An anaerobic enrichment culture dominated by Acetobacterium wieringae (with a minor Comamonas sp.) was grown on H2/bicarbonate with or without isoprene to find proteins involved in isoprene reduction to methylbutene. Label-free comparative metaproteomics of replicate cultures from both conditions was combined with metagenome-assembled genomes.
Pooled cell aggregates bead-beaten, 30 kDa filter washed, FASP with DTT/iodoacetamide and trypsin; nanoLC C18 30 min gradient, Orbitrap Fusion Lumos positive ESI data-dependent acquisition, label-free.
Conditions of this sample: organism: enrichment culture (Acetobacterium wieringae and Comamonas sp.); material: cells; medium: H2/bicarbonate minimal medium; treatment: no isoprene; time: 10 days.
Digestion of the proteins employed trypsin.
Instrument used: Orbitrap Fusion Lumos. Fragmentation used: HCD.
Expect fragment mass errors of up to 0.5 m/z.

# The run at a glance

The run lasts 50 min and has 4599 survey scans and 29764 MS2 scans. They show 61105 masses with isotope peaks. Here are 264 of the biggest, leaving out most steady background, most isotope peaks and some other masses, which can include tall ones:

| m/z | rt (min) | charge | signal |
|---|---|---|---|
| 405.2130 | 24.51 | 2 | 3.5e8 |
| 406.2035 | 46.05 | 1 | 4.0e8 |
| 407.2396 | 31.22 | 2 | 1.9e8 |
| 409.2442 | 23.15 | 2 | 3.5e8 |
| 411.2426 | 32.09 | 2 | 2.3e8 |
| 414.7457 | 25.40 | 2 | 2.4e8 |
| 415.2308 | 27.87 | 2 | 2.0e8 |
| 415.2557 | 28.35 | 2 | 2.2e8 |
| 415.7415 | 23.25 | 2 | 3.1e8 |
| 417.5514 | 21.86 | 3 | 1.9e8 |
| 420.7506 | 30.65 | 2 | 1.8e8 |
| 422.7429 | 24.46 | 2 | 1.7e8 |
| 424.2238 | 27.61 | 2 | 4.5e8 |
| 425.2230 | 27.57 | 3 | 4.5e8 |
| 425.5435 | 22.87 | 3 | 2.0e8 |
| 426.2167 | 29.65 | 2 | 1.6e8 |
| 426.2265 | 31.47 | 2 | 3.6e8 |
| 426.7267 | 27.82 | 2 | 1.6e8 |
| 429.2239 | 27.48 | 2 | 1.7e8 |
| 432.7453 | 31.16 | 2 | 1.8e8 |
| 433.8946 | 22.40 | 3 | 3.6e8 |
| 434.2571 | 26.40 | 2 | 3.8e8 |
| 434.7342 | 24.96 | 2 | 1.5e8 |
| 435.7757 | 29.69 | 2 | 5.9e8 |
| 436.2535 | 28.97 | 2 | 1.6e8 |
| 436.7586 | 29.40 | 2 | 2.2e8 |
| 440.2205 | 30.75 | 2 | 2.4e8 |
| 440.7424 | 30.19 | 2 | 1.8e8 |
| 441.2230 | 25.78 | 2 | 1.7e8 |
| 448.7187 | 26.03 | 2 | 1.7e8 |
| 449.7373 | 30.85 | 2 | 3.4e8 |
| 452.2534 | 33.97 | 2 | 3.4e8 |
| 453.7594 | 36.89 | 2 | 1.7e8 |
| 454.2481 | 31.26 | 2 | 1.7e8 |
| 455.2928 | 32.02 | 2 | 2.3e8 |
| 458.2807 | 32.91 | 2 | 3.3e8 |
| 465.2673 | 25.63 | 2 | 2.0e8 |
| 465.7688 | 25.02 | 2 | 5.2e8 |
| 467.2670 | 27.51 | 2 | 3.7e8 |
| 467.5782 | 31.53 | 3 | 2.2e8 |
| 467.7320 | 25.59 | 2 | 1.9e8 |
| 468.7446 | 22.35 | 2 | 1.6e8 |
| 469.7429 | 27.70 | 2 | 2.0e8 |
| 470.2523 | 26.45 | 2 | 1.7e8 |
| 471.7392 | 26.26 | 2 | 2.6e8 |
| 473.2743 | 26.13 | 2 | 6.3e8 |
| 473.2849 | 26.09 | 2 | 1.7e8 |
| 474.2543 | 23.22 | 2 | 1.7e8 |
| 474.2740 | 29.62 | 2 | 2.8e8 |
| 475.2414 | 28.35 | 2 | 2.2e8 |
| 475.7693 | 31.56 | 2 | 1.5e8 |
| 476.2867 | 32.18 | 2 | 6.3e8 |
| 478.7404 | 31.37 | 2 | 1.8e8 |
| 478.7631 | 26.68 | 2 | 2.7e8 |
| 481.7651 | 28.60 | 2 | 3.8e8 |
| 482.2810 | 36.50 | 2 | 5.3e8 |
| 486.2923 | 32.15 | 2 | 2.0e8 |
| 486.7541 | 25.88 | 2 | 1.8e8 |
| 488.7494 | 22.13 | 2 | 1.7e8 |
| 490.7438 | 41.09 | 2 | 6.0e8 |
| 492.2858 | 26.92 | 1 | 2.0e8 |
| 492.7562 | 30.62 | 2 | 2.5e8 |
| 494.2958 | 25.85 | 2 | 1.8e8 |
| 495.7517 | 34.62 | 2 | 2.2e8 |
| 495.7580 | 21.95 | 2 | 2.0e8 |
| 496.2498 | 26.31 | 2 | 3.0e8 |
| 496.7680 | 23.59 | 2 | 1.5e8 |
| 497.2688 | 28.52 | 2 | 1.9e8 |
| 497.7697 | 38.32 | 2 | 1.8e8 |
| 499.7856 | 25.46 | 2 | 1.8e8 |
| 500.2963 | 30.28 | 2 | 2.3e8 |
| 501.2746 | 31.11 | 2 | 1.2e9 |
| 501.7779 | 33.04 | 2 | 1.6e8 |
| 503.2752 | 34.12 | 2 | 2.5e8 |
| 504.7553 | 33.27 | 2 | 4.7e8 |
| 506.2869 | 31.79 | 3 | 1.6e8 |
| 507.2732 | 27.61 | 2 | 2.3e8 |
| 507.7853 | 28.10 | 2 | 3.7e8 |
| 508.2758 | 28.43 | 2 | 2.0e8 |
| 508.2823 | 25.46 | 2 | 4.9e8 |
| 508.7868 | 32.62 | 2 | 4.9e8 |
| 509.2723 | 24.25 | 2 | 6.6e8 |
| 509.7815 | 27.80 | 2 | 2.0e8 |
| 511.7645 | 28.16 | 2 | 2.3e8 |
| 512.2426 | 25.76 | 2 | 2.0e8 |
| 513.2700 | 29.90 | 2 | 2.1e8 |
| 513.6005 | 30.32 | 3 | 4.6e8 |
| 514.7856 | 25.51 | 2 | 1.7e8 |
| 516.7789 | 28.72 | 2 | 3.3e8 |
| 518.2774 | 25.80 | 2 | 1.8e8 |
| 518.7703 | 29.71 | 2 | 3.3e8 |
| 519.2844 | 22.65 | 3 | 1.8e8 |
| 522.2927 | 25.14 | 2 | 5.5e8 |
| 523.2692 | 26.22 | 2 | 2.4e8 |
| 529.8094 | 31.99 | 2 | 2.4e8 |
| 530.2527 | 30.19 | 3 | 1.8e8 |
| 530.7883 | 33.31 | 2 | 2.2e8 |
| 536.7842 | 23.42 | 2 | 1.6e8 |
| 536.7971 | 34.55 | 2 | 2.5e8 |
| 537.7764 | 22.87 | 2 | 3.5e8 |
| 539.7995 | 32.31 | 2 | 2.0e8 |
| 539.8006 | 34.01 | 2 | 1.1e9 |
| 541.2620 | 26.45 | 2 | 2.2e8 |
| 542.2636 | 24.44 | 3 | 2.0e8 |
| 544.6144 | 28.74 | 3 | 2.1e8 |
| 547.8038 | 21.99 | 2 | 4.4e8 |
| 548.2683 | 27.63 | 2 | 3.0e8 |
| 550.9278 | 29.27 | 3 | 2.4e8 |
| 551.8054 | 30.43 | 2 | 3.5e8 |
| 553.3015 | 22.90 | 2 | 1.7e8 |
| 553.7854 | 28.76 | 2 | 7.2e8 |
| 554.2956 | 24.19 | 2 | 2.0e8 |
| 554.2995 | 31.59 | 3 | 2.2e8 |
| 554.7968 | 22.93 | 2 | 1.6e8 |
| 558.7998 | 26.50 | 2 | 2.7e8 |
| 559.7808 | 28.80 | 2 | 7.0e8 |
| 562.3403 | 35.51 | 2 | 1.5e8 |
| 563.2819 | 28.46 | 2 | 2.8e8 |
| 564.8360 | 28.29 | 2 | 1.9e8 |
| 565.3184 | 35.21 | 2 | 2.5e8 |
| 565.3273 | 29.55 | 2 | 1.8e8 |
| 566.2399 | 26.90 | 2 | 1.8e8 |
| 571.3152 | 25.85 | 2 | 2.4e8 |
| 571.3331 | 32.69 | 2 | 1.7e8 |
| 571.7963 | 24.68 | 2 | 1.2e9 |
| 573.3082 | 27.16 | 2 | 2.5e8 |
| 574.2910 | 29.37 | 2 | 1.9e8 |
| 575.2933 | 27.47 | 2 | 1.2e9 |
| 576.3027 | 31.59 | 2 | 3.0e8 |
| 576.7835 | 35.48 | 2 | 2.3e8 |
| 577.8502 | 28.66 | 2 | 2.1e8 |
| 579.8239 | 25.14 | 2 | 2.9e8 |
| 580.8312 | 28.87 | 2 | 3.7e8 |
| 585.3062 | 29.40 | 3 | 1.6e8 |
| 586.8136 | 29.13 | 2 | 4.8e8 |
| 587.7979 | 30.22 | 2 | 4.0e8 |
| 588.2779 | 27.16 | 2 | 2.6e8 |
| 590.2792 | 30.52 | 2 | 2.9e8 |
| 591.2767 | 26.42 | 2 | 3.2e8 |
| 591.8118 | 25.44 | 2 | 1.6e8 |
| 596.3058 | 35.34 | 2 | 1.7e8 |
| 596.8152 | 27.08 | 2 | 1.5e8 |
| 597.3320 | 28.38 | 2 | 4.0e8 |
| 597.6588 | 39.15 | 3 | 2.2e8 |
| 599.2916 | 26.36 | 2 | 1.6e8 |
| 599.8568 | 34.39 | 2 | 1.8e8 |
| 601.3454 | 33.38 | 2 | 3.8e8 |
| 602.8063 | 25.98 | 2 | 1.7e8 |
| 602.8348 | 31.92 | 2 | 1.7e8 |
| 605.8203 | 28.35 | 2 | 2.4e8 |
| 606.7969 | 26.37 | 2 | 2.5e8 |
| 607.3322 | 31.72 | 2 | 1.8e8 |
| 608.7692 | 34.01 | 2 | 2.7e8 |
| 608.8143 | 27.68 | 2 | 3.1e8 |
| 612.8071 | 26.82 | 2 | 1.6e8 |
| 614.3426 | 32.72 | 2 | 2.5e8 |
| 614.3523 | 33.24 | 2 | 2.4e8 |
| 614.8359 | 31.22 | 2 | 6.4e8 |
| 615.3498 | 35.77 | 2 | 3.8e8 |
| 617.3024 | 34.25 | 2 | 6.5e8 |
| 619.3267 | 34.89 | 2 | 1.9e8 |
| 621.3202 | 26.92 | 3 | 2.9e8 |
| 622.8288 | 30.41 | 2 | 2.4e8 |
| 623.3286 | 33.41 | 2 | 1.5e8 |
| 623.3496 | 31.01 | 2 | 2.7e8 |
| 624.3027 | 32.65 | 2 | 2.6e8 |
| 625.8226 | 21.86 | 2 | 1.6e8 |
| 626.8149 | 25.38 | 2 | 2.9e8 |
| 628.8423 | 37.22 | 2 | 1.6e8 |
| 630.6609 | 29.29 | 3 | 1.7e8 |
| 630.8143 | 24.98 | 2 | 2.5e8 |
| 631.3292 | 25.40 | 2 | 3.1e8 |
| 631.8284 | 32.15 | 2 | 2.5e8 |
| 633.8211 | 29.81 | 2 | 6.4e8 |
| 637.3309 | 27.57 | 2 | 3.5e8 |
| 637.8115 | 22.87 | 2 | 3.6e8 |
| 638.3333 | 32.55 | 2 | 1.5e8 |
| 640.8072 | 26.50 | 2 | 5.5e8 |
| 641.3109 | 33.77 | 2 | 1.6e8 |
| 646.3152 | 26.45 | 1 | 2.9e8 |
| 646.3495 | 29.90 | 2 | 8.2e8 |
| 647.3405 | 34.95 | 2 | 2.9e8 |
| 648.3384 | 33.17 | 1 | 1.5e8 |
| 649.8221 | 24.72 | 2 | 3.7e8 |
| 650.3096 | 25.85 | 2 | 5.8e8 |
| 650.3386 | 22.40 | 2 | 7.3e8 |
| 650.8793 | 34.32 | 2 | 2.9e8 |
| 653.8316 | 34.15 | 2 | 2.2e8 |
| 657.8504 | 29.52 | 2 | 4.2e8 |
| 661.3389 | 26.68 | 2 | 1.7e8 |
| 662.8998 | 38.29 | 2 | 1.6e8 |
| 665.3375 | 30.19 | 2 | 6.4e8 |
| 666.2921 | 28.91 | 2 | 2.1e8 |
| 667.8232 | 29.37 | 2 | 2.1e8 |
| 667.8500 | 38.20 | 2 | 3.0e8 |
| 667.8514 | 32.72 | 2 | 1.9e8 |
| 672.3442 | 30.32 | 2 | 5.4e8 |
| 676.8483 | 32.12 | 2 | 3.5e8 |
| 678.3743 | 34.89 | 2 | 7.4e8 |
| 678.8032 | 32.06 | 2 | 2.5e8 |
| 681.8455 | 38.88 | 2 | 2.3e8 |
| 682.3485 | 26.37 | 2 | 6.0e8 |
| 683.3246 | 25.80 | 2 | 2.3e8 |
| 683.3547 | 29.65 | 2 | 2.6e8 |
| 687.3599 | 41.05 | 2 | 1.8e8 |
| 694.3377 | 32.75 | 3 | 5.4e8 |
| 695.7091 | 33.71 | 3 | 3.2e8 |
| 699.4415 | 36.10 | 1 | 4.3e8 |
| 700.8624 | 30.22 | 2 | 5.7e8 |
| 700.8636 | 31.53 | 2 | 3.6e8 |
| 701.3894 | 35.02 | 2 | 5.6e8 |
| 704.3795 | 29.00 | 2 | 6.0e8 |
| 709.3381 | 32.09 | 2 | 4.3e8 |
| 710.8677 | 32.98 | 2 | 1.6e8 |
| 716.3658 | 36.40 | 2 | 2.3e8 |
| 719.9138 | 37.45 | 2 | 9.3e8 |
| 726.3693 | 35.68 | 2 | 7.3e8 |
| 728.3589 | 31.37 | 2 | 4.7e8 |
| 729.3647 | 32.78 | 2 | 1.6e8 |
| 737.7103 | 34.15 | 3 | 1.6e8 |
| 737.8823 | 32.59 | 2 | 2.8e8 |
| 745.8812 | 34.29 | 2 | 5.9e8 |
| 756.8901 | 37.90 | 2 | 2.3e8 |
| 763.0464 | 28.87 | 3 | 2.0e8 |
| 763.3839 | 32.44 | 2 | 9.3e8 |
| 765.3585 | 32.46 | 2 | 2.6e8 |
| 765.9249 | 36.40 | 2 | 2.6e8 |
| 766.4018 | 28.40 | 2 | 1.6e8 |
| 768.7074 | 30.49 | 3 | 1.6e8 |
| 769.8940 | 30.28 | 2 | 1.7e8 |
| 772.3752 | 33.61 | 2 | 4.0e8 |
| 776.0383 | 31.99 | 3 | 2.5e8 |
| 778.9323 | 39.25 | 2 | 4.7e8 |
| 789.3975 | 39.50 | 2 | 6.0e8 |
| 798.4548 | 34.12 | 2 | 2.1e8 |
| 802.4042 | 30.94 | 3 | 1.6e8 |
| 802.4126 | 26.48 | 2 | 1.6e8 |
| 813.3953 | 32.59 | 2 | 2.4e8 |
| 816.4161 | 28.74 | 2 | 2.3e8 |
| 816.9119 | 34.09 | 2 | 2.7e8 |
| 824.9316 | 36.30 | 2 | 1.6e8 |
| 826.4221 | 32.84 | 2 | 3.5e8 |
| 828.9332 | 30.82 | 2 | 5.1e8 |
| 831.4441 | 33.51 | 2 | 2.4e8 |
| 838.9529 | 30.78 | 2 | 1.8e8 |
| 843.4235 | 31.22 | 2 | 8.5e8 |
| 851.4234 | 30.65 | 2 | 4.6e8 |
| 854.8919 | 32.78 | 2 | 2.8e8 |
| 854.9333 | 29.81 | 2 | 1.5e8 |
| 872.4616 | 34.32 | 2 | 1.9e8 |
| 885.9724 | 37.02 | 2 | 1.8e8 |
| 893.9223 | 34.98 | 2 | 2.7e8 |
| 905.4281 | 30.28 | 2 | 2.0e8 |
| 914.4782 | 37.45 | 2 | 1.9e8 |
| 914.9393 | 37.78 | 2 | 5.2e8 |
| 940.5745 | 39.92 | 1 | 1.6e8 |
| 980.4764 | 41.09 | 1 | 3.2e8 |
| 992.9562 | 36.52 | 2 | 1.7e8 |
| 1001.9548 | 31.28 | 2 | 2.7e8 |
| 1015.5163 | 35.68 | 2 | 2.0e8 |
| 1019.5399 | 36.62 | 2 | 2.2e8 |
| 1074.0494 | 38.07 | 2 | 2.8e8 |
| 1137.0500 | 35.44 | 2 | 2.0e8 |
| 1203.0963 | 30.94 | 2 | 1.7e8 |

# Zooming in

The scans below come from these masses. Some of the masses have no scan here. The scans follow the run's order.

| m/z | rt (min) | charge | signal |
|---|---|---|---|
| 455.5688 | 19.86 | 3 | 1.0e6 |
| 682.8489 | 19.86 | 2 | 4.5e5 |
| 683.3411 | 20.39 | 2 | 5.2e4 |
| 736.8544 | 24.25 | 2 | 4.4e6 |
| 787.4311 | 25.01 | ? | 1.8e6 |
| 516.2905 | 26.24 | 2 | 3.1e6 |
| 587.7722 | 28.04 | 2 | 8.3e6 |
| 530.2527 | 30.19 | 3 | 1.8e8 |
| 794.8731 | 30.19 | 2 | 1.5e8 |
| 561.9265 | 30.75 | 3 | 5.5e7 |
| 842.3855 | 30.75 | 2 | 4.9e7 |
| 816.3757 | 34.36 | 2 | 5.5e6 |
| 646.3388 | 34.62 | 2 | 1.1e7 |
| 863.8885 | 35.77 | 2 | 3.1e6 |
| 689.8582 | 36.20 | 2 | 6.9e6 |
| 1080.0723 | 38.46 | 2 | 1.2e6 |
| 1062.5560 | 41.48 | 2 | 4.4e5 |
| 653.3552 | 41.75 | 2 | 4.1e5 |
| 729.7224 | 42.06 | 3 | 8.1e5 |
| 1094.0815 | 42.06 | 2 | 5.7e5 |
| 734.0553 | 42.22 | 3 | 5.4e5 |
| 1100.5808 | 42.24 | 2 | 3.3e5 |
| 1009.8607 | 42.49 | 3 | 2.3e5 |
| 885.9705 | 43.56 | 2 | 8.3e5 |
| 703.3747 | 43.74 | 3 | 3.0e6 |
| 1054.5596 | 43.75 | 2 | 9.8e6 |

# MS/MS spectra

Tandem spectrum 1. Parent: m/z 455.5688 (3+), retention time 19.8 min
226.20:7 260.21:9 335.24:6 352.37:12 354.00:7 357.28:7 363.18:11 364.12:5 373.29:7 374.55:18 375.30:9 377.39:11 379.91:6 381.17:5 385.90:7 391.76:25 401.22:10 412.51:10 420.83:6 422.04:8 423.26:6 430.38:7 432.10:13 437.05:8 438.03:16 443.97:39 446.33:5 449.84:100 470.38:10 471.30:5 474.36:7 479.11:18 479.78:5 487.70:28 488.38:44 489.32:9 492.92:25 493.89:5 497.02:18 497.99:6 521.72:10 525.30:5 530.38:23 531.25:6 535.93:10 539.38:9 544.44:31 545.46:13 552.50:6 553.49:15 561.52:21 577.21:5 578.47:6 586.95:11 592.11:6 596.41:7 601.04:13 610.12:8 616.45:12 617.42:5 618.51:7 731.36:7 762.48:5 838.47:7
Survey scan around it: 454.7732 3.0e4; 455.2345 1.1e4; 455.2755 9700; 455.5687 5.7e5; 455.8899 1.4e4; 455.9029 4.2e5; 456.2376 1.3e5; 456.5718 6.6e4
Peak identities: 260.21 -> y2 +IK, 373.29 -> y3 +I, 488.38 -> y4 +D, 616.45 -> y5 +K, 377.39 -> y6^2 +H, 420.83 -> y7^2 +S, 492.92 -> y9^2 +SG, 561.52 -> y10^2 +H, 618.51 -> y11^2 +N, 381.17 -> b3 +ENH, 525.30 -> b5 +SG, 375.30 -> b7^2 +SH, 497.02 -> b9^2 +KD, 553.49 -> b10^2 +I, 470.38 -> y4-H2O, 363.18 -> b3-H2O, 544.44 -> b10-H2O^2, 601.04 -> b11-H2O^2, 489.32 -> y4 isotope, 617.42 -> y5 isotope
Ranking: {"ENHSGSHKDIIK": "very strong"}

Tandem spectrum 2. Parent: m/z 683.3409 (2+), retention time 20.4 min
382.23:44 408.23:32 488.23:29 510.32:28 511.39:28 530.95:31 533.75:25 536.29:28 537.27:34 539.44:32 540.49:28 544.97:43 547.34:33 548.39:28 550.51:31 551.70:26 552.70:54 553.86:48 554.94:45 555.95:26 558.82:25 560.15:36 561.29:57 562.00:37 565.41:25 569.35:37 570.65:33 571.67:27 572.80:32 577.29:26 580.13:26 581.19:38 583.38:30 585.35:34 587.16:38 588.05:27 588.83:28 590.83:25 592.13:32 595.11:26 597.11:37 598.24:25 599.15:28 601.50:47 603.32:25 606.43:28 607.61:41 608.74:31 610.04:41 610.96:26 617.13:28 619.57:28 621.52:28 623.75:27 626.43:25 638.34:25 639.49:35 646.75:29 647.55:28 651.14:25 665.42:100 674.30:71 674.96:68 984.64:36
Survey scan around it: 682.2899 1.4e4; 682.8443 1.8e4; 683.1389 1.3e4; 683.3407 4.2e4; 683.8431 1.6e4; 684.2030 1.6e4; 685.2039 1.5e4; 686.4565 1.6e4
Peak identities: 488.23 -> y4, 984.64 -> y9, 561.29 -> y10^2 +H, 382.23 -> b3 +EN[+0.9840]H, 595.11 -> b6-H2O, 674.30 -> parent-H2O^2
Ranking: {"EN[+0.9840]HSGSHKDIIK": "very weak"}

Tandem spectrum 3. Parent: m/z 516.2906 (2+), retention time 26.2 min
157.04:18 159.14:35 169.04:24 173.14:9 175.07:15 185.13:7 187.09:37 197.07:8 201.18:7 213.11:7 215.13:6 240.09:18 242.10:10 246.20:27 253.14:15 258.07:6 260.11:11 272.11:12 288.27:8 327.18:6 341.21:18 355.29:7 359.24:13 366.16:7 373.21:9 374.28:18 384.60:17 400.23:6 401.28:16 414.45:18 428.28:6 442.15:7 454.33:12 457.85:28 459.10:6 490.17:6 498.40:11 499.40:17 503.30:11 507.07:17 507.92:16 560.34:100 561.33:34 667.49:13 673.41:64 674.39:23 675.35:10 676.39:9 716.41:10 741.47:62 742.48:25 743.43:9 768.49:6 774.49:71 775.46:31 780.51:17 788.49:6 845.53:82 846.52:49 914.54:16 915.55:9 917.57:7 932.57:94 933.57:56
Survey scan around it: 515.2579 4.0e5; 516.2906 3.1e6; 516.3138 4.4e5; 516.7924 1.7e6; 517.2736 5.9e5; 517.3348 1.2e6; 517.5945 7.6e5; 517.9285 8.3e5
Peak identities: 246.20 -> y2 +VK, 374.28 -> y4 +GA, 503.30 -> y5 +E, 560.34 -> y6 +G, 673.41 -> y7 +I, 774.49 -> y8 +T, 845.53 -> y9 +A, 932.57 -> y10 +S, 187.09 -> b2 +VS, 258.07 -> b3 +A, 359.24 -> b4 +T, 914.54 -> y10-H2O, 169.04 -> b2-H2O, 240.09 -> b3-H2O, 341.21 -> b4-H2O, 454.33 -> b5-H2O, 768.49 -> b9-H2O, 159.14 -> a2, 561.33 -> y6 isotope, 674.39 -> y7 isotope, 775.46 -> y8 isotope, 846.52 -> y9 isotope, 933.57 -> y10 isotope
Ranking: {"VSATIGEGAVK": "very strong"}

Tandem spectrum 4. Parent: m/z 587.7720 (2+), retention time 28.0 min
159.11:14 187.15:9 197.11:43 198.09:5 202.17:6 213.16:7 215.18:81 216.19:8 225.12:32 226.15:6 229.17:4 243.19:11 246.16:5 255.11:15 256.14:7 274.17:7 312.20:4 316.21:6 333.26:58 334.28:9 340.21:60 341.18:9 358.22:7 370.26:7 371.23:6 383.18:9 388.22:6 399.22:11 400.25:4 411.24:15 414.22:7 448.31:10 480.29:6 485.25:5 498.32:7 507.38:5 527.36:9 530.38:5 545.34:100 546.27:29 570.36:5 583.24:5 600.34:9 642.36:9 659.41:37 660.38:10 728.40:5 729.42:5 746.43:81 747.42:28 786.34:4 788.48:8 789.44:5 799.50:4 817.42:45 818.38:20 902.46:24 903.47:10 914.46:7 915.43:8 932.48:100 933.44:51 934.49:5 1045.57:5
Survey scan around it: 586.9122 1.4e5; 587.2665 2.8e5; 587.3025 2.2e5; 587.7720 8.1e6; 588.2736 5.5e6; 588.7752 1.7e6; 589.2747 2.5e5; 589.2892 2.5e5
Peak identities: 333.26 -> y2 +WK, 448.31 -> y3 +D, 545.34 -> y4 +P, 659.41 -> y5 +N, 746.43 -> y6 +S, 817.42 -> y7 +A, 932.48 -> y8 +D, 1045.57 -> y9 +L, 243.19 -> b2 +EL, 358.22 -> b3 +D, 316.21 -> y2-NH3, 527.36 -> y4-H2O, 642.36 -> y5-NH3, 728.40 -> y6-H2O, 729.42 -> y6-NH3, 799.50 -> y7-H2O, 914.46 -> y8-H2O, 915.43 -> y8-NH3, 225.12 -> b2-H2O, 340.21 -> b3-H2O, 411.24 -> b4-H2O, 498.32 -> b5-H2O, 215.18 -> a2, 159.11 -> imm. W, 546.27 -> y4 isotope, 660.38 -> y5 isotope, 747.42 -> y6 isotope, 818.38 -> y7 isotope, 933.44 -> y8 isotope
Ranking: {"ELDASNPDWK": "very strong"}

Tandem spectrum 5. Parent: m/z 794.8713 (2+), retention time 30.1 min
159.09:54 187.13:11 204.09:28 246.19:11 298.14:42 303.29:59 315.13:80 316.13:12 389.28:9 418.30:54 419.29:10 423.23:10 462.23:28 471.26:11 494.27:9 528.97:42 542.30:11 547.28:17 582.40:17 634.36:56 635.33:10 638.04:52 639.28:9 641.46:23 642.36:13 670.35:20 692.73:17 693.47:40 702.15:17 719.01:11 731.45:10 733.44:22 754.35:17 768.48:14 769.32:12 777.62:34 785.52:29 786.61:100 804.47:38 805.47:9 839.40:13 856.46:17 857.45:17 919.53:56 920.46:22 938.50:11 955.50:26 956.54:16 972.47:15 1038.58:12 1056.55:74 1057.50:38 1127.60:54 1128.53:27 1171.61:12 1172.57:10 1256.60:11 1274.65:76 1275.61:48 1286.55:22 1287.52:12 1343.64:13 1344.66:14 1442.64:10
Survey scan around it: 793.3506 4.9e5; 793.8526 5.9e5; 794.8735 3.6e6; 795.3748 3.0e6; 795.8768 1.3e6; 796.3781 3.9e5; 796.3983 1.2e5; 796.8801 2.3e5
Peak identities: 246.19 -> y2 +VK, 303.29 -> y3 +G, 418.30 -> y4 +D, 547.28 -> y5 +E, 634.36 -> y6 +S, 733.44 -> y7 +V, 804.47 -> y8 +A, 919.53 -> y9 +D, 1056.55 -> y10 +H, 528.97 -> y10^2, 1127.60 -> y11 +A, 1274.65 -> y12 +F, 638.04 -> y12^2, 702.15 -> y13^2 +Q, 315.13 -> b2 +WQ, 462.23 -> b3 +F, 670.35 -> b5 +AH, 785.52 -> b6 +D, 856.46 -> b7 +A, 955.50 -> b8 +V, 1171.61 -> b10 +SE, 1286.55 -> b11 +D, 1343.64 -> b12 +G, 1442.64 -> b13 +V, 1038.58 -> y10-H2O, 1256.60 -> y12-H2O, 298.14 -> b2-NH3, 768.48 -> b6-NH3, 839.40 -> b7-NH3, 938.50 -> b8-NH3, 419.29 -> y4 isotope, 635.33 -> y6 isotope, 805.47 -> y8 isotope, 920.46 -> y9 isotope, 956.54 -> b8 isotope, 1057.50 -> y10 isotope, 1128.53 -> y11 isotope, 1172.57 -> b10 isotope, 1275.61 -> y12 isotope, 1287.52 -> b11 isotope
Ranking: {"WQFAHDAVSEDGVK": "very strong"}

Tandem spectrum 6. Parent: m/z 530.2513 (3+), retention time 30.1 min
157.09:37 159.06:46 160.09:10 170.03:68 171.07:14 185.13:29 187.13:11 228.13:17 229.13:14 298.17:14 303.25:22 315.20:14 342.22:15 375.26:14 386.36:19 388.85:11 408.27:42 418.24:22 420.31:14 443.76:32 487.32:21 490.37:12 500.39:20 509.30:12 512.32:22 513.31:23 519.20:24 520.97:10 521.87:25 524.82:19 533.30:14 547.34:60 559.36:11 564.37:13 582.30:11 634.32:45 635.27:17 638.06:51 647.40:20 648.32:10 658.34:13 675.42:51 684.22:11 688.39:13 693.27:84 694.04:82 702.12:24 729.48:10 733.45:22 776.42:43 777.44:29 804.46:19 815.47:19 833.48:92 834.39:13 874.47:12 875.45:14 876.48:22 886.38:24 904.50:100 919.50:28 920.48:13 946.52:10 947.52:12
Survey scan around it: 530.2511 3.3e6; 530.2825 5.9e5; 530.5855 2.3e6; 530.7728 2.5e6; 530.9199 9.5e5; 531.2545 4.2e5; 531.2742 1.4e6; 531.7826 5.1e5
The same neutral mass as scan 5, at another charge and at about the same time. The peaks in common include that scan's y4, y5, y6, y7, y8, y9, y12^2 and y13^2.
Peak identities: 303.25 -> y3 +GVK, 418.24 -> y4 +D, 547.34 -> y5 +E, 634.32 -> y6 +S, 733.45 -> y7 +V, 804.46 -> y8 +A, 919.50 -> y9 +D, 564.37 -> y11^2 +AH, 638.06 -> y12^2 +F, 702.12 -> y13^2 +Q, 315.20 -> b2 +WQ, 533.30 -> b4 +FA, 521.87 -> b9^2, 298.17 -> b2-NH3, 159.06 -> imm. W, 635.27 -> y6 isotope, 920.48 -> y9 isotope
Ranking: {"WQFAHDAVSEDGVK": "very strong"}

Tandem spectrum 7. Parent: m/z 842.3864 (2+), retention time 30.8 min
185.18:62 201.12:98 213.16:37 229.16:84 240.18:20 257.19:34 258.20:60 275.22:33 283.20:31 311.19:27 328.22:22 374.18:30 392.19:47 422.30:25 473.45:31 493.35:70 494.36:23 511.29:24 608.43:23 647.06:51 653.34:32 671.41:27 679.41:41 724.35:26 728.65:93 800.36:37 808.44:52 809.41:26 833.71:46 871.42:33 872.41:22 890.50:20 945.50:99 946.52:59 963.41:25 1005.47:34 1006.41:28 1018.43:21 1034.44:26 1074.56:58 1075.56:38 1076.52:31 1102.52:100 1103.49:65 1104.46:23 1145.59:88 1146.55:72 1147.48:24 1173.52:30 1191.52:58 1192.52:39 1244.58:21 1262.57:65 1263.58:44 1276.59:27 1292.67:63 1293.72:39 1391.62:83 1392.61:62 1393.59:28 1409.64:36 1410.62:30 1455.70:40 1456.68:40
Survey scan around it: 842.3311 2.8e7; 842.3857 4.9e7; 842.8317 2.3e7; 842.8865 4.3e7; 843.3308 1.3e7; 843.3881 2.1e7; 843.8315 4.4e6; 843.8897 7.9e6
Peak identities: 275.22 -> y2 +QK, 422.30 -> y3 +F, 493.35 -> y4 +A, 608.43 -> y5 +D, 679.41 -> y6 +A, 808.44 -> y7 +E, 945.50 -> y8 +H, 473.45 -> y8^2, 1074.56 -> y9 +E, 1145.59 -> y10 +A, 1292.67 -> y11 +F, 647.06 -> y11^2, 1455.70 -> y12 +Y, 728.65 -> y12^2, 229.16 -> b2 +EV, 392.19 -> b3 +Y, 1005.47 -> b8, 1191.52 -> b10 +AD, 1262.57 -> b11 +A, 1409.64 -> b12 +F, 257.19 -> y2-H2O, 374.18 -> b3-H2O, 1173.52 -> b10-H2O, 1244.58 -> b11-H2O, 1391.62 -> b12-H2O, 201.12 -> a2, 511.29 -> a4, 833.71 -> parent-H2O^2, 494.36 -> y4 isotope, 809.41 -> y7 isotope, 946.52 -> y8 isotope, 1006.41 -> b8 isotope, 1075.56 -> y9 isotope, 1146.55 -> y10 isotope, 1192.52 -> b10 isotope, 1263.58 -> b11 isotope, 1293.72 -> y11 isotope, 1392.61 -> b12-H2O isotope, 1410.62 -> b12 isotope, 1456.68 -> y12 isotope
Ranking: {"EVYFAEHEADAFQK": "very strong"}

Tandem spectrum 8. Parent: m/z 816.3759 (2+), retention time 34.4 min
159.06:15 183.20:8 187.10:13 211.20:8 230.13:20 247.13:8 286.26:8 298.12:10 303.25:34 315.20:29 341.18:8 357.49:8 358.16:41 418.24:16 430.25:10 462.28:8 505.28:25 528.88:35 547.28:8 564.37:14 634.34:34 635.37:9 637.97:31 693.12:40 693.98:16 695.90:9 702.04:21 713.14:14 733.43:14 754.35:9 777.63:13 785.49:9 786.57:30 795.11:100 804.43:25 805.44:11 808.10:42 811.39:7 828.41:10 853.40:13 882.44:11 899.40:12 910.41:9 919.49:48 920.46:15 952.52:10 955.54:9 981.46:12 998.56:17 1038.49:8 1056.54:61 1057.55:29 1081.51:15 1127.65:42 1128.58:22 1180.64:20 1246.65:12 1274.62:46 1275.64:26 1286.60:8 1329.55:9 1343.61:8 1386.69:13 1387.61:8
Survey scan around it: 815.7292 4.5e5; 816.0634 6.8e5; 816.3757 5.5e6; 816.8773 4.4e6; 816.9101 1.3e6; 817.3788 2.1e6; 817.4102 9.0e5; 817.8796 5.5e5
Compared with scan 6, the neutral mass is about 43.01 Da heavier. Recurring here: scan 6's y5, y6, y7, y8, y9, y11^2, y12^2 and y13^2. Moved by the same mass: that scan's b2 to 358.16.
Peak identities: 303.25 -> y3 +GVK, 418.24 -> y4 +D, 547.28 -> y5 +E, 634.34 -> y6 +S, 733.43 -> y7 +V, 804.43 -> y8 +A, 919.49 -> y9 +D, 1056.54 -> y10 +H, 528.88 -> y10^2, 1127.65 -> y11 +A, 564.37 -> y11^2, 1274.62 -> y12 +F, 637.97 -> y12^2, 702.04 -> y13^2 +Q, 230.13 -> b1 +[+43.0058]-W, 358.16 -> b2 +Q, 505.28 -> b3 +F, 828.41 -> b6 +AHD, 899.40 -> b7 +A, 998.56 -> b8 +V, 1329.55 -> b11 +SED, 1386.69 -> b12 +G, 286.26 -> y3-NH3, 1038.49 -> y10-H2O, 341.18 -> b2-NH3, 811.39 -> b6-NH3, 882.44 -> b7-NH3, 981.46 -> b8-NH3, 159.06 -> imm. W, 635.37 -> y6 isotope, 805.44 -> y8 isotope, 920.46 -> y9 isotope, 1057.55 -> y10 isotope, 1128.58 -> y11 isotope, 1275.64 -> y12 isotope, 1387.61 -> b12 isotope
Ranking: {"[+43.0058]-WQFAHDAVSEDGVK": "moderate"}

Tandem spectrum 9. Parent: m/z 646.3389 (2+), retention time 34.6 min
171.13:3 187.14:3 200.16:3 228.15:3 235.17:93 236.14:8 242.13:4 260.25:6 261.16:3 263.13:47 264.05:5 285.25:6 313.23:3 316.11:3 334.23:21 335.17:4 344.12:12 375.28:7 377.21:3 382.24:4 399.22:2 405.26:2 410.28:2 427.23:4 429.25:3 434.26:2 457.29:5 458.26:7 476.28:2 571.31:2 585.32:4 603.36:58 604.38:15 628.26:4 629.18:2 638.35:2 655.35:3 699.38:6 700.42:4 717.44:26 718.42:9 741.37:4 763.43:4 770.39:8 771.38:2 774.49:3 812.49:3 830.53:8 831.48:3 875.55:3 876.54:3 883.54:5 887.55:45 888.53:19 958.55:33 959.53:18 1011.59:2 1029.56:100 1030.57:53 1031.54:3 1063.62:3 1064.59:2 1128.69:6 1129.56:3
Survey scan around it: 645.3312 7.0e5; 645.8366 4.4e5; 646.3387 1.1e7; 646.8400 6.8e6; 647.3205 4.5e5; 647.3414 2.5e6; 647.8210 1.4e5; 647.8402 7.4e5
Peak identities: 260.25 -> y2 +LK, 375.28 -> y3 +D, 603.36 -> y5 +PM, 717.44 -> y6 +N, 830.53 -> y7 +L, 887.55 -> y8 +G, 958.55 -> y9 +A, 1029.56 -> y10 +A, 263.13 -> b2 +YV, 334.23 -> b3 +A, 405.26 -> b4 +A, 585.32 -> y5-H2O, 699.38 -> y6-H2O, 812.49 -> y7-H2O, 1011.59 -> y10-H2O, 235.17 -> a2, 377.21 -> a4, 434.26 -> a5, 604.38 -> y5 isotope, 718.42 -> y6 isotope, 831.48 -> y7 isotope, 888.53 -> y8 isotope, 959.53 -> y9 isotope, 1030.57 -> y10 isotope
Ranking: {"YVAAGLNPMDLK": "very strong"}

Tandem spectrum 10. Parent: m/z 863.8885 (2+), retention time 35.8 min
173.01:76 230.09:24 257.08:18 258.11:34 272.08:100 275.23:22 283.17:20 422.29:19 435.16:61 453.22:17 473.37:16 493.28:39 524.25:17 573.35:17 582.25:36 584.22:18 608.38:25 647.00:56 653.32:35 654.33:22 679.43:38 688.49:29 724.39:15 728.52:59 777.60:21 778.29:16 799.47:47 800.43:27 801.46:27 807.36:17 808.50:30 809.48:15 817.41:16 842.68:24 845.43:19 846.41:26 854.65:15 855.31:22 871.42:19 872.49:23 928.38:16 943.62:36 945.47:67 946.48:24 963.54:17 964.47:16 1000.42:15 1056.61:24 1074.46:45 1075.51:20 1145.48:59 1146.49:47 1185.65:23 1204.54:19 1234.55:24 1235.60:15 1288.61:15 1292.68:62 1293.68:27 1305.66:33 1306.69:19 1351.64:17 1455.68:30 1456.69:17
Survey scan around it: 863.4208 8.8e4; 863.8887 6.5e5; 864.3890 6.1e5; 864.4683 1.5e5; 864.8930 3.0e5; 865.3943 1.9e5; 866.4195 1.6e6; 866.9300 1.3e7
Relative to scan 7, the neutral mass is about 43.00 Da heavier. The peaks in common include scan 7's y8, y8^2, y9, y10, y11, y11^2, y12 and y12^2. Shifted by that mass: that scan's b2 to 272.08, b3 to 435.16, b10 to 1234.55, b11 to 1305.66.
Peak identities: 275.23 -> y2 +QK, 422.29 -> y3 +F, 493.28 -> y4 +A, 608.38 -> y5 +D, 679.43 -> y6 +A, 808.50 -> y7 +E, 945.47 -> y8 +H, 473.37 -> y8^2, 1074.46 -> y9 +E, 1145.48 -> y10 +A, 573.35 -> y10^2, 1292.68 -> y11 +F, 647.00 -> y11^2, 1455.68 -> y12 +Y, 728.52 -> y12^2, 173.01 -> b1 +[+43.0058]-E, 272.08 -> b2 +V, 435.16 -> b3 +Y, 582.25 -> b4 +F, 653.32 -> b5 +A, 1234.55 -> b10, 1305.66 -> b11 +A, 257.08 -> y2-H2O, 258.11 -> y2-NH3, 928.38 -> y8-NH3, 809.48 -> y7 isotope, 946.48 -> y8 isotope, 1075.51 -> y9 isotope, 1146.49 -> y10 isotope, 1235.60 -> b10 isotope, 1293.68 -> y11 isotope, 1306.69 -> b11 isotope, 1456.69 -> y12 isotope
Ranking: {"[+43.0058]-EVYFAEHEADAFQK": "strong"}

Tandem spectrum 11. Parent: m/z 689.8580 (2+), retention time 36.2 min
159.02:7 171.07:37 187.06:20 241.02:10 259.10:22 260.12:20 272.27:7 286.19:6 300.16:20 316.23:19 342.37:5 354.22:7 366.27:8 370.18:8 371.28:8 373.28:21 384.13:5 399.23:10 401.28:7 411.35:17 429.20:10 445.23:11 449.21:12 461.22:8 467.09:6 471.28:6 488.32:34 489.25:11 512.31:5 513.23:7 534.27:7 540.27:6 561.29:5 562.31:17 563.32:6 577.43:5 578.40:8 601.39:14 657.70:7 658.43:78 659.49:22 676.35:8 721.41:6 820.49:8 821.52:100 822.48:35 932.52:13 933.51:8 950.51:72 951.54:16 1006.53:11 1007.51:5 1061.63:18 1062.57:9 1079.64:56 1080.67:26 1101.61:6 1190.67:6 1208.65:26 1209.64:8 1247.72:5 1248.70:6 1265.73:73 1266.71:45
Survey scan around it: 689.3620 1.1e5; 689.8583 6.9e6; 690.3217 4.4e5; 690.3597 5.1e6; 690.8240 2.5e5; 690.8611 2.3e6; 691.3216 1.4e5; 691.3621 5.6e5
Peak identities: 373.28 -> y3 +ILK, 488.32 -> y4 +D, 601.39 -> y5 +I, 658.43 -> y6 +G, 821.52 -> y7 +Y, 411.35 -> y7^2, 950.51 -> y8 +E, 1079.64 -> y9 +E, 1208.65 -> y10 +E, 1265.73 -> y11 +G, 171.07 -> b2 +LG, 300.16 -> b3 +E, 429.20 -> b4 +E, 721.41 -> b6 +EY, 1006.53 -> b9 +GID, 471.28 -> y4-NH3, 932.52 -> y8-H2O, 1061.63 -> y9-H2O, 1190.67 -> y10-H2O, 1247.72 -> y11-H2O, 1248.70 -> y11-NH3, 1101.61 -> b10-H2O, 272.27 -> a3, 401.28 -> a4, 489.25 -> y4 isotope, 659.49 -> y6 isotope, 822.48 -> y7 isotope, 951.54 -> y8 isotope, 1007.51 -> b9 isotope, 1080.67 -> y9 isotope, 1209.64 -> y10 isotope, 1266.71 -> y11 isotope
Ranking: {"LGEEEYGIDILK": "very strong"}

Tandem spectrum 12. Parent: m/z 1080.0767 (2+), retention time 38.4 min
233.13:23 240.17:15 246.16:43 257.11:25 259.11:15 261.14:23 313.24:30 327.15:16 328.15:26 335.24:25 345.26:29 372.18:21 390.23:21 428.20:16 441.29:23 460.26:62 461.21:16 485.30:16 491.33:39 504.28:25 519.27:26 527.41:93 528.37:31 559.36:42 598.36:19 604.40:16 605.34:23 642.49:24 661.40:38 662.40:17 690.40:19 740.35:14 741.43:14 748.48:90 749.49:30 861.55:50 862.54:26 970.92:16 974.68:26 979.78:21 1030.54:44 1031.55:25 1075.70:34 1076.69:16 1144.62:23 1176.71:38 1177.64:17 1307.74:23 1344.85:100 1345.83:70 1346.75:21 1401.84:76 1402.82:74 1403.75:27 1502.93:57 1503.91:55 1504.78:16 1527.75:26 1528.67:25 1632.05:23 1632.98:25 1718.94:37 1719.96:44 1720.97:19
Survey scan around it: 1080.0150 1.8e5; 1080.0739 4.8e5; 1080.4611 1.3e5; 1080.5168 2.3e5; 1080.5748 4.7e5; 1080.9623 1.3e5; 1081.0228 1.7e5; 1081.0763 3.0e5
Peak identities: none made
Ranking: none found

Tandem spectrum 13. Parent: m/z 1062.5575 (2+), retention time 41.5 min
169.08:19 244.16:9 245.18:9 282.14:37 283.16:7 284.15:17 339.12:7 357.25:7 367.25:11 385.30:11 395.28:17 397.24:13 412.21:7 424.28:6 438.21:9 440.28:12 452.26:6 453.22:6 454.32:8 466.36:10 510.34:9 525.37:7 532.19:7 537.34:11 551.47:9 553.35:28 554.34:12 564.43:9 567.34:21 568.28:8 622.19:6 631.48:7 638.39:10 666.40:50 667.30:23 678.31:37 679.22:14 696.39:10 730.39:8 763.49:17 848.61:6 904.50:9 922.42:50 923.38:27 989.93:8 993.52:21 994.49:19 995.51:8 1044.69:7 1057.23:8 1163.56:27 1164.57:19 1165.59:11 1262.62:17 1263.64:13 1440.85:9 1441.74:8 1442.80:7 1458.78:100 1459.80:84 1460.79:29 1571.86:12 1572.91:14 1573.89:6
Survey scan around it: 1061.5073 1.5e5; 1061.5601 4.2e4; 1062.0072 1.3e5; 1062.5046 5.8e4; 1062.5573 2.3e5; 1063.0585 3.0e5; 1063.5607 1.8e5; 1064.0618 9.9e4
Peak identities: 510.34 -> y4, 696.39 -> y5 +W, 922.42 -> y7 +PE, 993.52 -> y8 +A, 1163.56 -> y10 +GI, 1262.62 -> y11 +V, 1458.78 -> y13 +PV, 1571.86 -> y14 +L, 440.28 -> b5, 553.35 -> b6 +L, 666.40 -> b7 +L, 763.49 -> b8 +P, 678.31 -> y5-H2O, 904.50 -> y7-H2O, 1440.85 -> y13-H2O, 244.16 -> a3, 412.21 -> a5, 525.37 -> a6, 638.39 -> a7, 554.34 -> b6 isotope, 667.30 -> b7 isotope, 679.22 -> y5-H2O isotope, 923.38 -> y7 isotope, 1164.57 -> y10 isotope, 1263.64 -> y11 isotope, 1459.80 -> y13 isotope, 1572.91 -> y14 isotope
Ranking: {"GVDPALLPVVGIAPEWM[+15.9949]SEK": "very strong"}

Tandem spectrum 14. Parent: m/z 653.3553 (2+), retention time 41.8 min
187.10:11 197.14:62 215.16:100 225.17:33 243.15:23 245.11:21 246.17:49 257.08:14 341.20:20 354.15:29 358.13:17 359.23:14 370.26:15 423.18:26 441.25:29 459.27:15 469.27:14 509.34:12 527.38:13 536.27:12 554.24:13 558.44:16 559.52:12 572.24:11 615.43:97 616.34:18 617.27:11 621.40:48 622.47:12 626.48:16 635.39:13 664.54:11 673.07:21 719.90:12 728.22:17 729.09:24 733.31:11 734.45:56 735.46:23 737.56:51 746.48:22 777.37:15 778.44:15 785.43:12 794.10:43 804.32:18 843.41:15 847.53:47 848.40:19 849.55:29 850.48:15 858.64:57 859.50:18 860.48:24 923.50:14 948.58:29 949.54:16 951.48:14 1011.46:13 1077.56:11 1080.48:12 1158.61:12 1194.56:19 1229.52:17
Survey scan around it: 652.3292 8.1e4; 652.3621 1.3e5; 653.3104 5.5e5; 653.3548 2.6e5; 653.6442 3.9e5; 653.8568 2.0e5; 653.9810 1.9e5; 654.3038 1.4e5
Peak identities: 246.17 -> y2 +AR, 621.40 -> y5 +FLD, 734.45 -> y6 +I, 847.53 -> y7 +L, 948.58 -> y8 +T, 245.11 -> b2 +ED, 358.13 -> b3 +L, 459.27 -> b4 +T, 572.24 -> b5 +L, 441.25 -> b4-H2O, 554.24 -> b5-H2O, 622.47 -> y5 isotope, 735.46 -> y6 isotope, 848.40 -> y7 isotope, 949.54 -> y8 isotope
Ranking: {"EDLTLIFLDAR": "very strong"}

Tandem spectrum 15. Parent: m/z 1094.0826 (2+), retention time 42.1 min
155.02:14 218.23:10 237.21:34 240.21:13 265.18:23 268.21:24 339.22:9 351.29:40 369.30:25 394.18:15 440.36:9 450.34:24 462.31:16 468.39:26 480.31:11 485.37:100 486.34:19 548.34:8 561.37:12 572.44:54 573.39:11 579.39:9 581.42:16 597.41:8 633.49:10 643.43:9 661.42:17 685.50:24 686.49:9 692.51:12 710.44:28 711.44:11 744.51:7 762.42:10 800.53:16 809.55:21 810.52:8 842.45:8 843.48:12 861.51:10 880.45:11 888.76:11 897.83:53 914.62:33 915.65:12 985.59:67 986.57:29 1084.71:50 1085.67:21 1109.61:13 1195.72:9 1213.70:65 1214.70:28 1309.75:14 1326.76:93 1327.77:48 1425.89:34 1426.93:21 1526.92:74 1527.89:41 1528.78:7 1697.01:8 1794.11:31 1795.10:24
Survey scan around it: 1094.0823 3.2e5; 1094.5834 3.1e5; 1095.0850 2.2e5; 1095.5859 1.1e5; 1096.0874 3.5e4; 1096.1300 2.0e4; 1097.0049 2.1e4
Peak identities: 218.23 -> y2 +AK, 485.37 -> y5 +PGL, 572.44 -> y6 +S, 685.50 -> y7 +I, 800.53 -> y8 +D, 914.62 -> y9 +N, 985.59 -> y10 +A, 1084.71 -> y11 +V, 1213.70 -> y12 +E, 1326.76 -> y13 +L, 1425.89 -> y14 +V, 1526.92 -> y15 +T, 1697.01 -> y17 +GI, 1794.11 -> y18 +P, 897.83 -> y18^2, 265.18 -> b2 +TY, 394.18 -> b3 +E, 548.34 -> b5 +PG, 661.42 -> b6 +I, 762.42 -> b7 +T, 861.51 -> b8 +V, 468.39 -> y5-NH3, 1195.72 -> y12-H2O, 1309.75 -> y13-NH3, 888.76 -> y18-H2O^2, 643.43 -> b6-H2O, 744.51 -> b7-H2O, 843.48 -> b8-H2O, 237.21 -> a2, 633.49 -> a6, 486.34 -> y5 isotope, 573.39 -> y6 isotope, 686.49 -> y7 isotope, 915.65 -> y9 isotope, 986.57 -> y10 isotope, 1214.70 -> y12 isotope, 1327.77 -> y13 isotope, 1426.93 -> y14 isotope, 1527.89 -> y15 isotope, 1795.10 -> y18 isotope
Ranking: {"TYEPGITVLEVANDISPGLAK": "very strong"}

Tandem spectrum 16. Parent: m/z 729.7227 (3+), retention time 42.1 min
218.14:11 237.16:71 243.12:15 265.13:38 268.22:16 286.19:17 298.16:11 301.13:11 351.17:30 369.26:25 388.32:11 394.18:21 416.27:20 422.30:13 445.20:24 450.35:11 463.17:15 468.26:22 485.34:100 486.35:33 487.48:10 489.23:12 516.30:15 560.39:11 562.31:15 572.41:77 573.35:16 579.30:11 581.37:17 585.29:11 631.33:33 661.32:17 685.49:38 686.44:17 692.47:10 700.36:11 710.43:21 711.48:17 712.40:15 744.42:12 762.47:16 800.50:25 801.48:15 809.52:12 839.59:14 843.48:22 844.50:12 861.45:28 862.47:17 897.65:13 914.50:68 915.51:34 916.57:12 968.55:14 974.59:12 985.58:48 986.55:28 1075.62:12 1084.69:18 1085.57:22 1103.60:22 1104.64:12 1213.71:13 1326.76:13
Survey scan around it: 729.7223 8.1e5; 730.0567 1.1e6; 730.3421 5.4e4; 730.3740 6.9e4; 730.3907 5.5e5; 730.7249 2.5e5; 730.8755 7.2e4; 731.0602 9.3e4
Same neutral mass as scan 15, at another charge and at about the same time. Shared peaks include scan 15's y6, y7, y8, y9, y11, y12, y13 and y18^2.
Peak identities: 218.14 -> y2 +AK, 388.32 -> y4 +GL, 485.34 -> y5 +P, 572.41 -> y6 +S, 685.49 -> y7 +I, 800.50 -> y8 +D, 914.50 -> y9 +N, 1084.69 -> y11 +VA, 1213.71 -> y12 +E, 1326.76 -> y13 +L, 897.65 -> y18^2, 265.13 -> b2 +TY, 394.18 -> b3 +E, 661.32 -> b6 +PGI, 762.47 -> b7 +T, 861.45 -> b8 +V, 974.59 -> b9 +L, 1103.60 -> b10 +E, 968.55 -> y10-NH3, 744.42 -> b7-H2O, 1085.57 -> b10-H2O, 237.16 -> a2, 985.58 -> y10 or b19^2, 486.35 -> y5 isotope, 573.35 -> y6 isotope, 686.44 -> y7 isotope, 801.48 -> y8 isotope, 862.47 -> b8 isotope, 915.51 -> y9 isotope, 1104.64 -> b10 isotope
Ranking: {"TYEPGITVLEVANDISPGLAK": "very strong"}

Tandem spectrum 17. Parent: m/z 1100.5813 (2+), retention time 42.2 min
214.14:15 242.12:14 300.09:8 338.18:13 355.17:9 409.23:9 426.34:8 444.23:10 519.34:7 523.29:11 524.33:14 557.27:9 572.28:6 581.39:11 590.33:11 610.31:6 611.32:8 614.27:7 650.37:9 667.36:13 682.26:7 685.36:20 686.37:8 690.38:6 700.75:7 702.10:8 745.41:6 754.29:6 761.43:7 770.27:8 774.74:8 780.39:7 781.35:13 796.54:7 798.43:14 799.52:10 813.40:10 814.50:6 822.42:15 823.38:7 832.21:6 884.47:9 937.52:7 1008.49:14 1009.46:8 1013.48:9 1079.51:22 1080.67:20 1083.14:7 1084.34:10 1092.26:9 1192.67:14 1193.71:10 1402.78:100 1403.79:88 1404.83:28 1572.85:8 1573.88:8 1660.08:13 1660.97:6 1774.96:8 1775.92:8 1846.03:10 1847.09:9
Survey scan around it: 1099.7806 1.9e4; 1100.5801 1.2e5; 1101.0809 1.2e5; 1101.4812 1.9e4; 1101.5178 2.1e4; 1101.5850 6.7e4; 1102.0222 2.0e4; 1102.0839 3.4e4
Peak identities: 519.34 -> y5, 590.33 -> y6 +A, 822.42 -> y8 +TM, 937.52 -> y9 +D, 1079.51 -> y11 +AA, 1402.78 -> y14 +PII, 702.10 -> y14^2, 1572.85 -> y16 +GL, 1774.96 -> y18 +DS, 1846.03 -> y19 +A, 242.12 -> b2 +QI, 355.17 -> b3 +L, 426.34 -> b4 +A, 685.36 -> b7 +DSG, 798.43 -> b8 +L, 572.28 -> y6-H2O, 338.18 -> b3-NH3, 409.23 -> b4-NH3, 523.29 -> b5-H2O, 524.33 -> b5-NH3, 610.31 -> b6-H2O, 611.32 -> b6-NH3, 667.36 -> b7-H2O, 780.39 -> b8-H2O, 781.35 -> b8-NH3, 214.14 -> a2, 1008.49 -> y10 or b10, 1192.67 -> b12 or y12, 686.37 -> b7 isotope, 823.38 -> y8 isotope, 1403.79 -> y14 isotope, 1573.88 -> y16 isotope, 1775.92 -> y18 isotope, 1847.09 -> y19 isotope
Ranking: {"QILADSGLPIIAADTMAEAATK": "very strong"}

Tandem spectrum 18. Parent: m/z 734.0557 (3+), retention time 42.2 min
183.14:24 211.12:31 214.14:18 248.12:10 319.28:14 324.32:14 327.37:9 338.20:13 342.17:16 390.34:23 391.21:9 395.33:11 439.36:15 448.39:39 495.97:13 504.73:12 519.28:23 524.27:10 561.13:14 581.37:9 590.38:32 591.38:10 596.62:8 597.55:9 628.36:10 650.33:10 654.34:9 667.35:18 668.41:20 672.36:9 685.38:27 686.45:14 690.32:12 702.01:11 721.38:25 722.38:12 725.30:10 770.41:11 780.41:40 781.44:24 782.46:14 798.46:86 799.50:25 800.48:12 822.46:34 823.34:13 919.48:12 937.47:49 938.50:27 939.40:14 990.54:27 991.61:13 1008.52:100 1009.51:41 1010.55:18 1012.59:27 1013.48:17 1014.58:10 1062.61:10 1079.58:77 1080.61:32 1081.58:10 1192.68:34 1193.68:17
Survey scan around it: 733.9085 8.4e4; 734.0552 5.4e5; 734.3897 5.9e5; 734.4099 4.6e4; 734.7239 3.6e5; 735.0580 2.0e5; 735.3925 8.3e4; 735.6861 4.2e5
Same neutral mass as scan 17, at another charge and at about the same time. Shared peaks include that scan's b7, b8, y5, y6, y8, y9, y11 and y14^2.
Peak identities: 248.12 -> y2 +TK, 319.28 -> y3 +A, 390.34 -> y4 +A, 519.28 -> y5 +E, 590.38 -> y6 +A, 721.38 -> y7 +M, 822.46 -> y8 +T, 937.47 -> y9 +D, 1008.52 -> y10 +A, 1079.58 -> y11 +A, 1192.68 -> y12 +I, 702.01 -> y14^2 +PI, 628.36 -> b6, 685.38 -> b7 +G, 798.46 -> b8 +L, 448.39 -> b9^2 +P, 919.48 -> y9-H2O, 338.20 -> b3-NH3, 524.27 -> b5-NH3, 667.35 -> b7-H2O, 668.41 -> b7-NH3, 780.41 -> b8-H2O, 327.37 -> a3, 214.14 -> a2 or b4^2, 990.54 -> y10-H2O or b10-H2O, 591.38 -> y6 isotope, 686.45 -> b7 isotope, 722.38 -> y7 isotope, 799.50 -> b8 isotope, 823.34 -> y8 isotope, 938.50 -> y9 isotope, 1009.51 -> y10 isotope, 1080.61 -> y11 isotope, 1193.68 -> y12 isotope
Ranking: {"QILADSGLPIIAADTMAEAATK": "very strong"}

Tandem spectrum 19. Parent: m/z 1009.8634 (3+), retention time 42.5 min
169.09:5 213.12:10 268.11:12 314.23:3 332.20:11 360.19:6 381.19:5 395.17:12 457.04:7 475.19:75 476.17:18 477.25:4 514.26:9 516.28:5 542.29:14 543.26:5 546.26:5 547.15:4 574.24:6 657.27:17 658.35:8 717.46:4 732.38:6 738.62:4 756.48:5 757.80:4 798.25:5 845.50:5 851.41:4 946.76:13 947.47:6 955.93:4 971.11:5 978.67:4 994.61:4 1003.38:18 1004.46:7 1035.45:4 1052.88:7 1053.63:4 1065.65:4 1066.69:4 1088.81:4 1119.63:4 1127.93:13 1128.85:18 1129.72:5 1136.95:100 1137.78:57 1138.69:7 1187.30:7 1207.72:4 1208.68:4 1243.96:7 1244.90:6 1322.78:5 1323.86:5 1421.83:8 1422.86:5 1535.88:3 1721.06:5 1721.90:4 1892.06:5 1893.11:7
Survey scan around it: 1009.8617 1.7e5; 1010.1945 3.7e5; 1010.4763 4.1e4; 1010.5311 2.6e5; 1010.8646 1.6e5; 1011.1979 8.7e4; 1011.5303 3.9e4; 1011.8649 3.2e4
Peak identities: 332.20 -> y3 +KGK, 516.28 -> y5 +AI, 732.38 -> y7 +SE, 845.50 -> y8 +L, 1207.72 -> y11 +SFK, 1322.78 -> y12 +D, 1421.83 -> y13 +V, 1721.06 -> y16 +GEI, 1892.06 -> y18 +GN, 946.76 -> y18^2, 1003.38 -> y19^2 +L, 1052.88 -> y20^2 +V, 1136.95 -> y22^2 +PA, 1243.96 -> y24^2 +DV, 395.17 -> b4, 542.29 -> b5 +F, 657.27 -> b6 +D, 756.48 -> b7 +V, 314.23 -> y3-H2O, 1127.93 -> y22-H2O^2, 1119.63 -> b11-NH3, 514.26 -> a5, 543.26 -> b5 isotope, 658.35 -> b6 isotope, 1208.68 -> y11 isotope, 1323.86 -> y12 isotope, 1422.86 -> y13 isotope, 1721.90 -> y16 isotope, 1893.11 -> y18 isotope
Ranking: {"[-17.0265]-QAPDFDVPAVLGNGEIVDSFKLSEAIKGK": "very strong"}

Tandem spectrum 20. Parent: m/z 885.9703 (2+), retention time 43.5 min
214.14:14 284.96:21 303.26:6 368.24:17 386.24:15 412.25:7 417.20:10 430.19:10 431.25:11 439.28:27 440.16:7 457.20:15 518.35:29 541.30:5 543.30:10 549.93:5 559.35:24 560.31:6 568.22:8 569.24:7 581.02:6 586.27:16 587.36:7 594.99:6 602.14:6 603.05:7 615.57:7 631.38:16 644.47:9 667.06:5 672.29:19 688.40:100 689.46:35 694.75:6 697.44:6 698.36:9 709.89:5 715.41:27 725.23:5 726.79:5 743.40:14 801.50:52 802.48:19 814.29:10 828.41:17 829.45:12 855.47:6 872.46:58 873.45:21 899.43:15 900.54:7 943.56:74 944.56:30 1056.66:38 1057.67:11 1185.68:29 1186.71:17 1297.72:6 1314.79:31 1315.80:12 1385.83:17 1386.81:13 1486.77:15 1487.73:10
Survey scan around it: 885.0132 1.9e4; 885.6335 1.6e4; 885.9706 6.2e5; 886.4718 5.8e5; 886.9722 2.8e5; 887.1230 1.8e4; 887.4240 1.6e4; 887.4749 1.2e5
Peak identities: 303.26 -> y2 +QR, 417.20 -> y3 +N, 518.35 -> y4 +T, 631.38 -> y5 +I, 688.40 -> y6 +G, 801.50 -> y7 +I, 872.46 -> y8 +A, 943.56 -> y9 +A, 1056.66 -> y10 +I, 1185.68 -> y11 +E, 1314.79 -> y12 +E, 1385.83 -> y13 +A, 1486.77 -> y14 +T, 214.14 -> b2 +[+43.0058]-IG, 386.24 -> b4 +AT, 457.20 -> b5 +A, 586.27 -> b6 +E, 715.41 -> b7 +E, 828.41 -> b8 +I, 899.43 -> b9 +A, 855.47 -> y8-NH3, 1297.72 -> y12-NH3, 368.24 -> b4-H2O, 439.28 -> b5-H2O, 568.22 -> b6-H2O, 697.44 -> b7-H2O, 698.36 -> b7-NH3, 440.16 -> b5-H2O isotope, 587.36 -> b6 isotope, 689.46 -> y6 isotope, 802.48 -> y7 isotope, 829.45 -> b8 isotope, 873.45 -> y8 isotope, 900.54 -> b9 isotope, 944.56 -> y9 isotope, 1057.67 -> y10 isotope, 1186.71 -> y11 isotope, 1315.80 -> y12 isotope, 1386.81 -> y13 isotope, 1487.73 -> y14 isotope
Ranking: {"[+43.0058]-IGATAEEIAAIGITNQR": "weak"}

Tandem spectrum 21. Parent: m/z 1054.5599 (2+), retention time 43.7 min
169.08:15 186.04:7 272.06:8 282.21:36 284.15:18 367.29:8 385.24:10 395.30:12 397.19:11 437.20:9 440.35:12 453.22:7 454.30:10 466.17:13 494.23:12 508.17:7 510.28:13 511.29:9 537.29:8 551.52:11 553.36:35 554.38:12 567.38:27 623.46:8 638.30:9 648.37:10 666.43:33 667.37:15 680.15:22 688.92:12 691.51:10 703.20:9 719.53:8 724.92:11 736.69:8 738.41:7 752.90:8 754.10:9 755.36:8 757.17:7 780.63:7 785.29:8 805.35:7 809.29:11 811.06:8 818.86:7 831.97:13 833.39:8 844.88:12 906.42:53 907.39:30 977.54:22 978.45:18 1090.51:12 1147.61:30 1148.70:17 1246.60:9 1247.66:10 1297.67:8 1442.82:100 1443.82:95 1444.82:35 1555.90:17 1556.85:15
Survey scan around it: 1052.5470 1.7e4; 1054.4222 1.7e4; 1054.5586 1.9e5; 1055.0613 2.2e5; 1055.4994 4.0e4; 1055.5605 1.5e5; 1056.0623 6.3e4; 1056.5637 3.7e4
Compared with scan 13, the neutral mass is about 16.00 Da lighter. The peaks in common include that scan's b5, b6 and b7. Moved by the same mass: that scan's y4 to 494.23, y7 to 906.42, y8 to 977.54, y10 to 1147.61, y11 to 1246.60.
Peak identities: 494.23 -> y4, 809.29 -> y6 +EW, 906.42 -> y7 +P, 977.54 -> y8 +A, 1090.51 -> y9 +I, 1147.61 -> y10 +G, 1246.60 -> y11 +V, 1442.82 -> y13 +PV, 1555.90 -> y14 +L, 272.06 -> b3 +GVD, 440.35 -> b5 +PA, 553.36 -> b6 +L, 666.43 -> b7 +L, 648.37 -> b7-H2O, 554.38 -> b6 isotope, 667.37 -> b7 isotope, 907.39 -> y7 isotope, 1148.70 -> y10 isotope, 1443.82 -> y13 isotope, 1556.85 -> y14 isotope
Ranking: {"GVDPALLPVVGIAPEWMSEK": "very strong"}

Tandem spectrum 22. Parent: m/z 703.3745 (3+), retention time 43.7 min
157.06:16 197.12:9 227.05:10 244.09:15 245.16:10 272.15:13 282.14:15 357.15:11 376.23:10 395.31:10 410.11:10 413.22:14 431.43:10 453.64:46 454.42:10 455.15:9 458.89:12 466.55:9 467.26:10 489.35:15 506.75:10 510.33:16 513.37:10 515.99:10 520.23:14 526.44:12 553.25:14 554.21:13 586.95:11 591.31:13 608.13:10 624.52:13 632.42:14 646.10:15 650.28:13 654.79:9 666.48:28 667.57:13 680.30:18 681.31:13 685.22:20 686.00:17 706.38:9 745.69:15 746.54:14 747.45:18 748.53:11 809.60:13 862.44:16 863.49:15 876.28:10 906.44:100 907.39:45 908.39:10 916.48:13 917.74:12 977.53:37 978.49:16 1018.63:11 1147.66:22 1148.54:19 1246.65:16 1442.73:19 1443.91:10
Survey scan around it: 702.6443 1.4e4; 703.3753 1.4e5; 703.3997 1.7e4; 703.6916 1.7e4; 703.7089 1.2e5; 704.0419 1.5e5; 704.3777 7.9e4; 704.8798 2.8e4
Same neutral mass as scan 21, in a different charge state and at about the same time. Recurring here: that scan's b6, b7, y6, y7, y8, y10, y11 and y13.
Peak identities: 680.30 -> y5, 809.60 -> y6 +E, 906.44 -> y7 +P, 453.64 -> y7^2, 977.53 -> y8 +A, 489.35 -> y8^2, 1147.66 -> y10 +GI, 1246.65 -> y11 +V, 1442.73 -> y13 +PV, 157.06 -> b2 +GV, 272.15 -> b3 +D, 553.25 -> b6 +PAL, 666.48 -> b7 +L, 862.44 -> b9 +PV, 1018.63 -> b11 +VG, 650.28 -> b14^2 +IAP, 244.09 -> a3, 667.57 -> b7 isotope, 907.39 -> y7 isotope, 978.49 -> y8 isotope, 1148.54 -> y10 isotope, 1443.91 -> y13 isotope
Ranking: {"GVDPALLPVVGIAPEWMSEK": "very strong"}

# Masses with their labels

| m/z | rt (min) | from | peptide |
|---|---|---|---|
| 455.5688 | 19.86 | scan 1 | ENHSGSHKDIIK |
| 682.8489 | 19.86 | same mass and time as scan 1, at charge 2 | ENHSGSHKDIIK |
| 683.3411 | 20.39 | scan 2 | EN[+0.9840]HSGSHKDIIK (only a guess) |
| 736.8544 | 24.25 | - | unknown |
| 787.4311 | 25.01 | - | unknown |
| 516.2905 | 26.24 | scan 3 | VSATIGEGAVK |
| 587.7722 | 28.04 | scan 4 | ELDASNPDWK |
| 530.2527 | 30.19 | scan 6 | WQFAHDAVSEDGVK |
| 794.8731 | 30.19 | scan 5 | WQFAHDAVSEDGVK |
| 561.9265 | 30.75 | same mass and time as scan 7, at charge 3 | EVYFAEHEADAFQK |
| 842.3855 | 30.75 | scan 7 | EVYFAEHEADAFQK |
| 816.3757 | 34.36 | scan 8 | [+43.0058]-WQFAHDAVSEDGVK (uncertain) |
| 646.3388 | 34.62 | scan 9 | YVAAGLNPMDLK |
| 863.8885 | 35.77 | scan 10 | [+43.0058]-EVYFAEHEADAFQK |
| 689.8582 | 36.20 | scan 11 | LGEEEYGIDILK |
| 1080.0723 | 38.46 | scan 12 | unknown |
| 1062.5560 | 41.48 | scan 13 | GVDPALLPVVGIAPEWM[+15.9949]SEK |
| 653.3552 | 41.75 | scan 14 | EDLTLIFLDAR |
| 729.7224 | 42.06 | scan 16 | TYEPGITVLEVANDISPGLAK |
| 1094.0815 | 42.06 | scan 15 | TYEPGITVLEVANDISPGLAK |
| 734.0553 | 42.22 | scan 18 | QILADSGLPIIAADTMAEAATK |
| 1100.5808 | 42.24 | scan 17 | QILADSGLPIIAADTMAEAATK |
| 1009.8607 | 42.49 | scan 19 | [-17.0265]-QAPDFDVPAVLGNGEIVDSFKLSEAIKGK |
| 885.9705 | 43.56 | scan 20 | [+43.0058]-IGATAEEIAAIGITNQR (uncertain) |
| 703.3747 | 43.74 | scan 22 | GVDPALLPVVGIAPEWMSEK |
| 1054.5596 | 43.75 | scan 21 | GVDPALLPVVGIAPEWMSEK |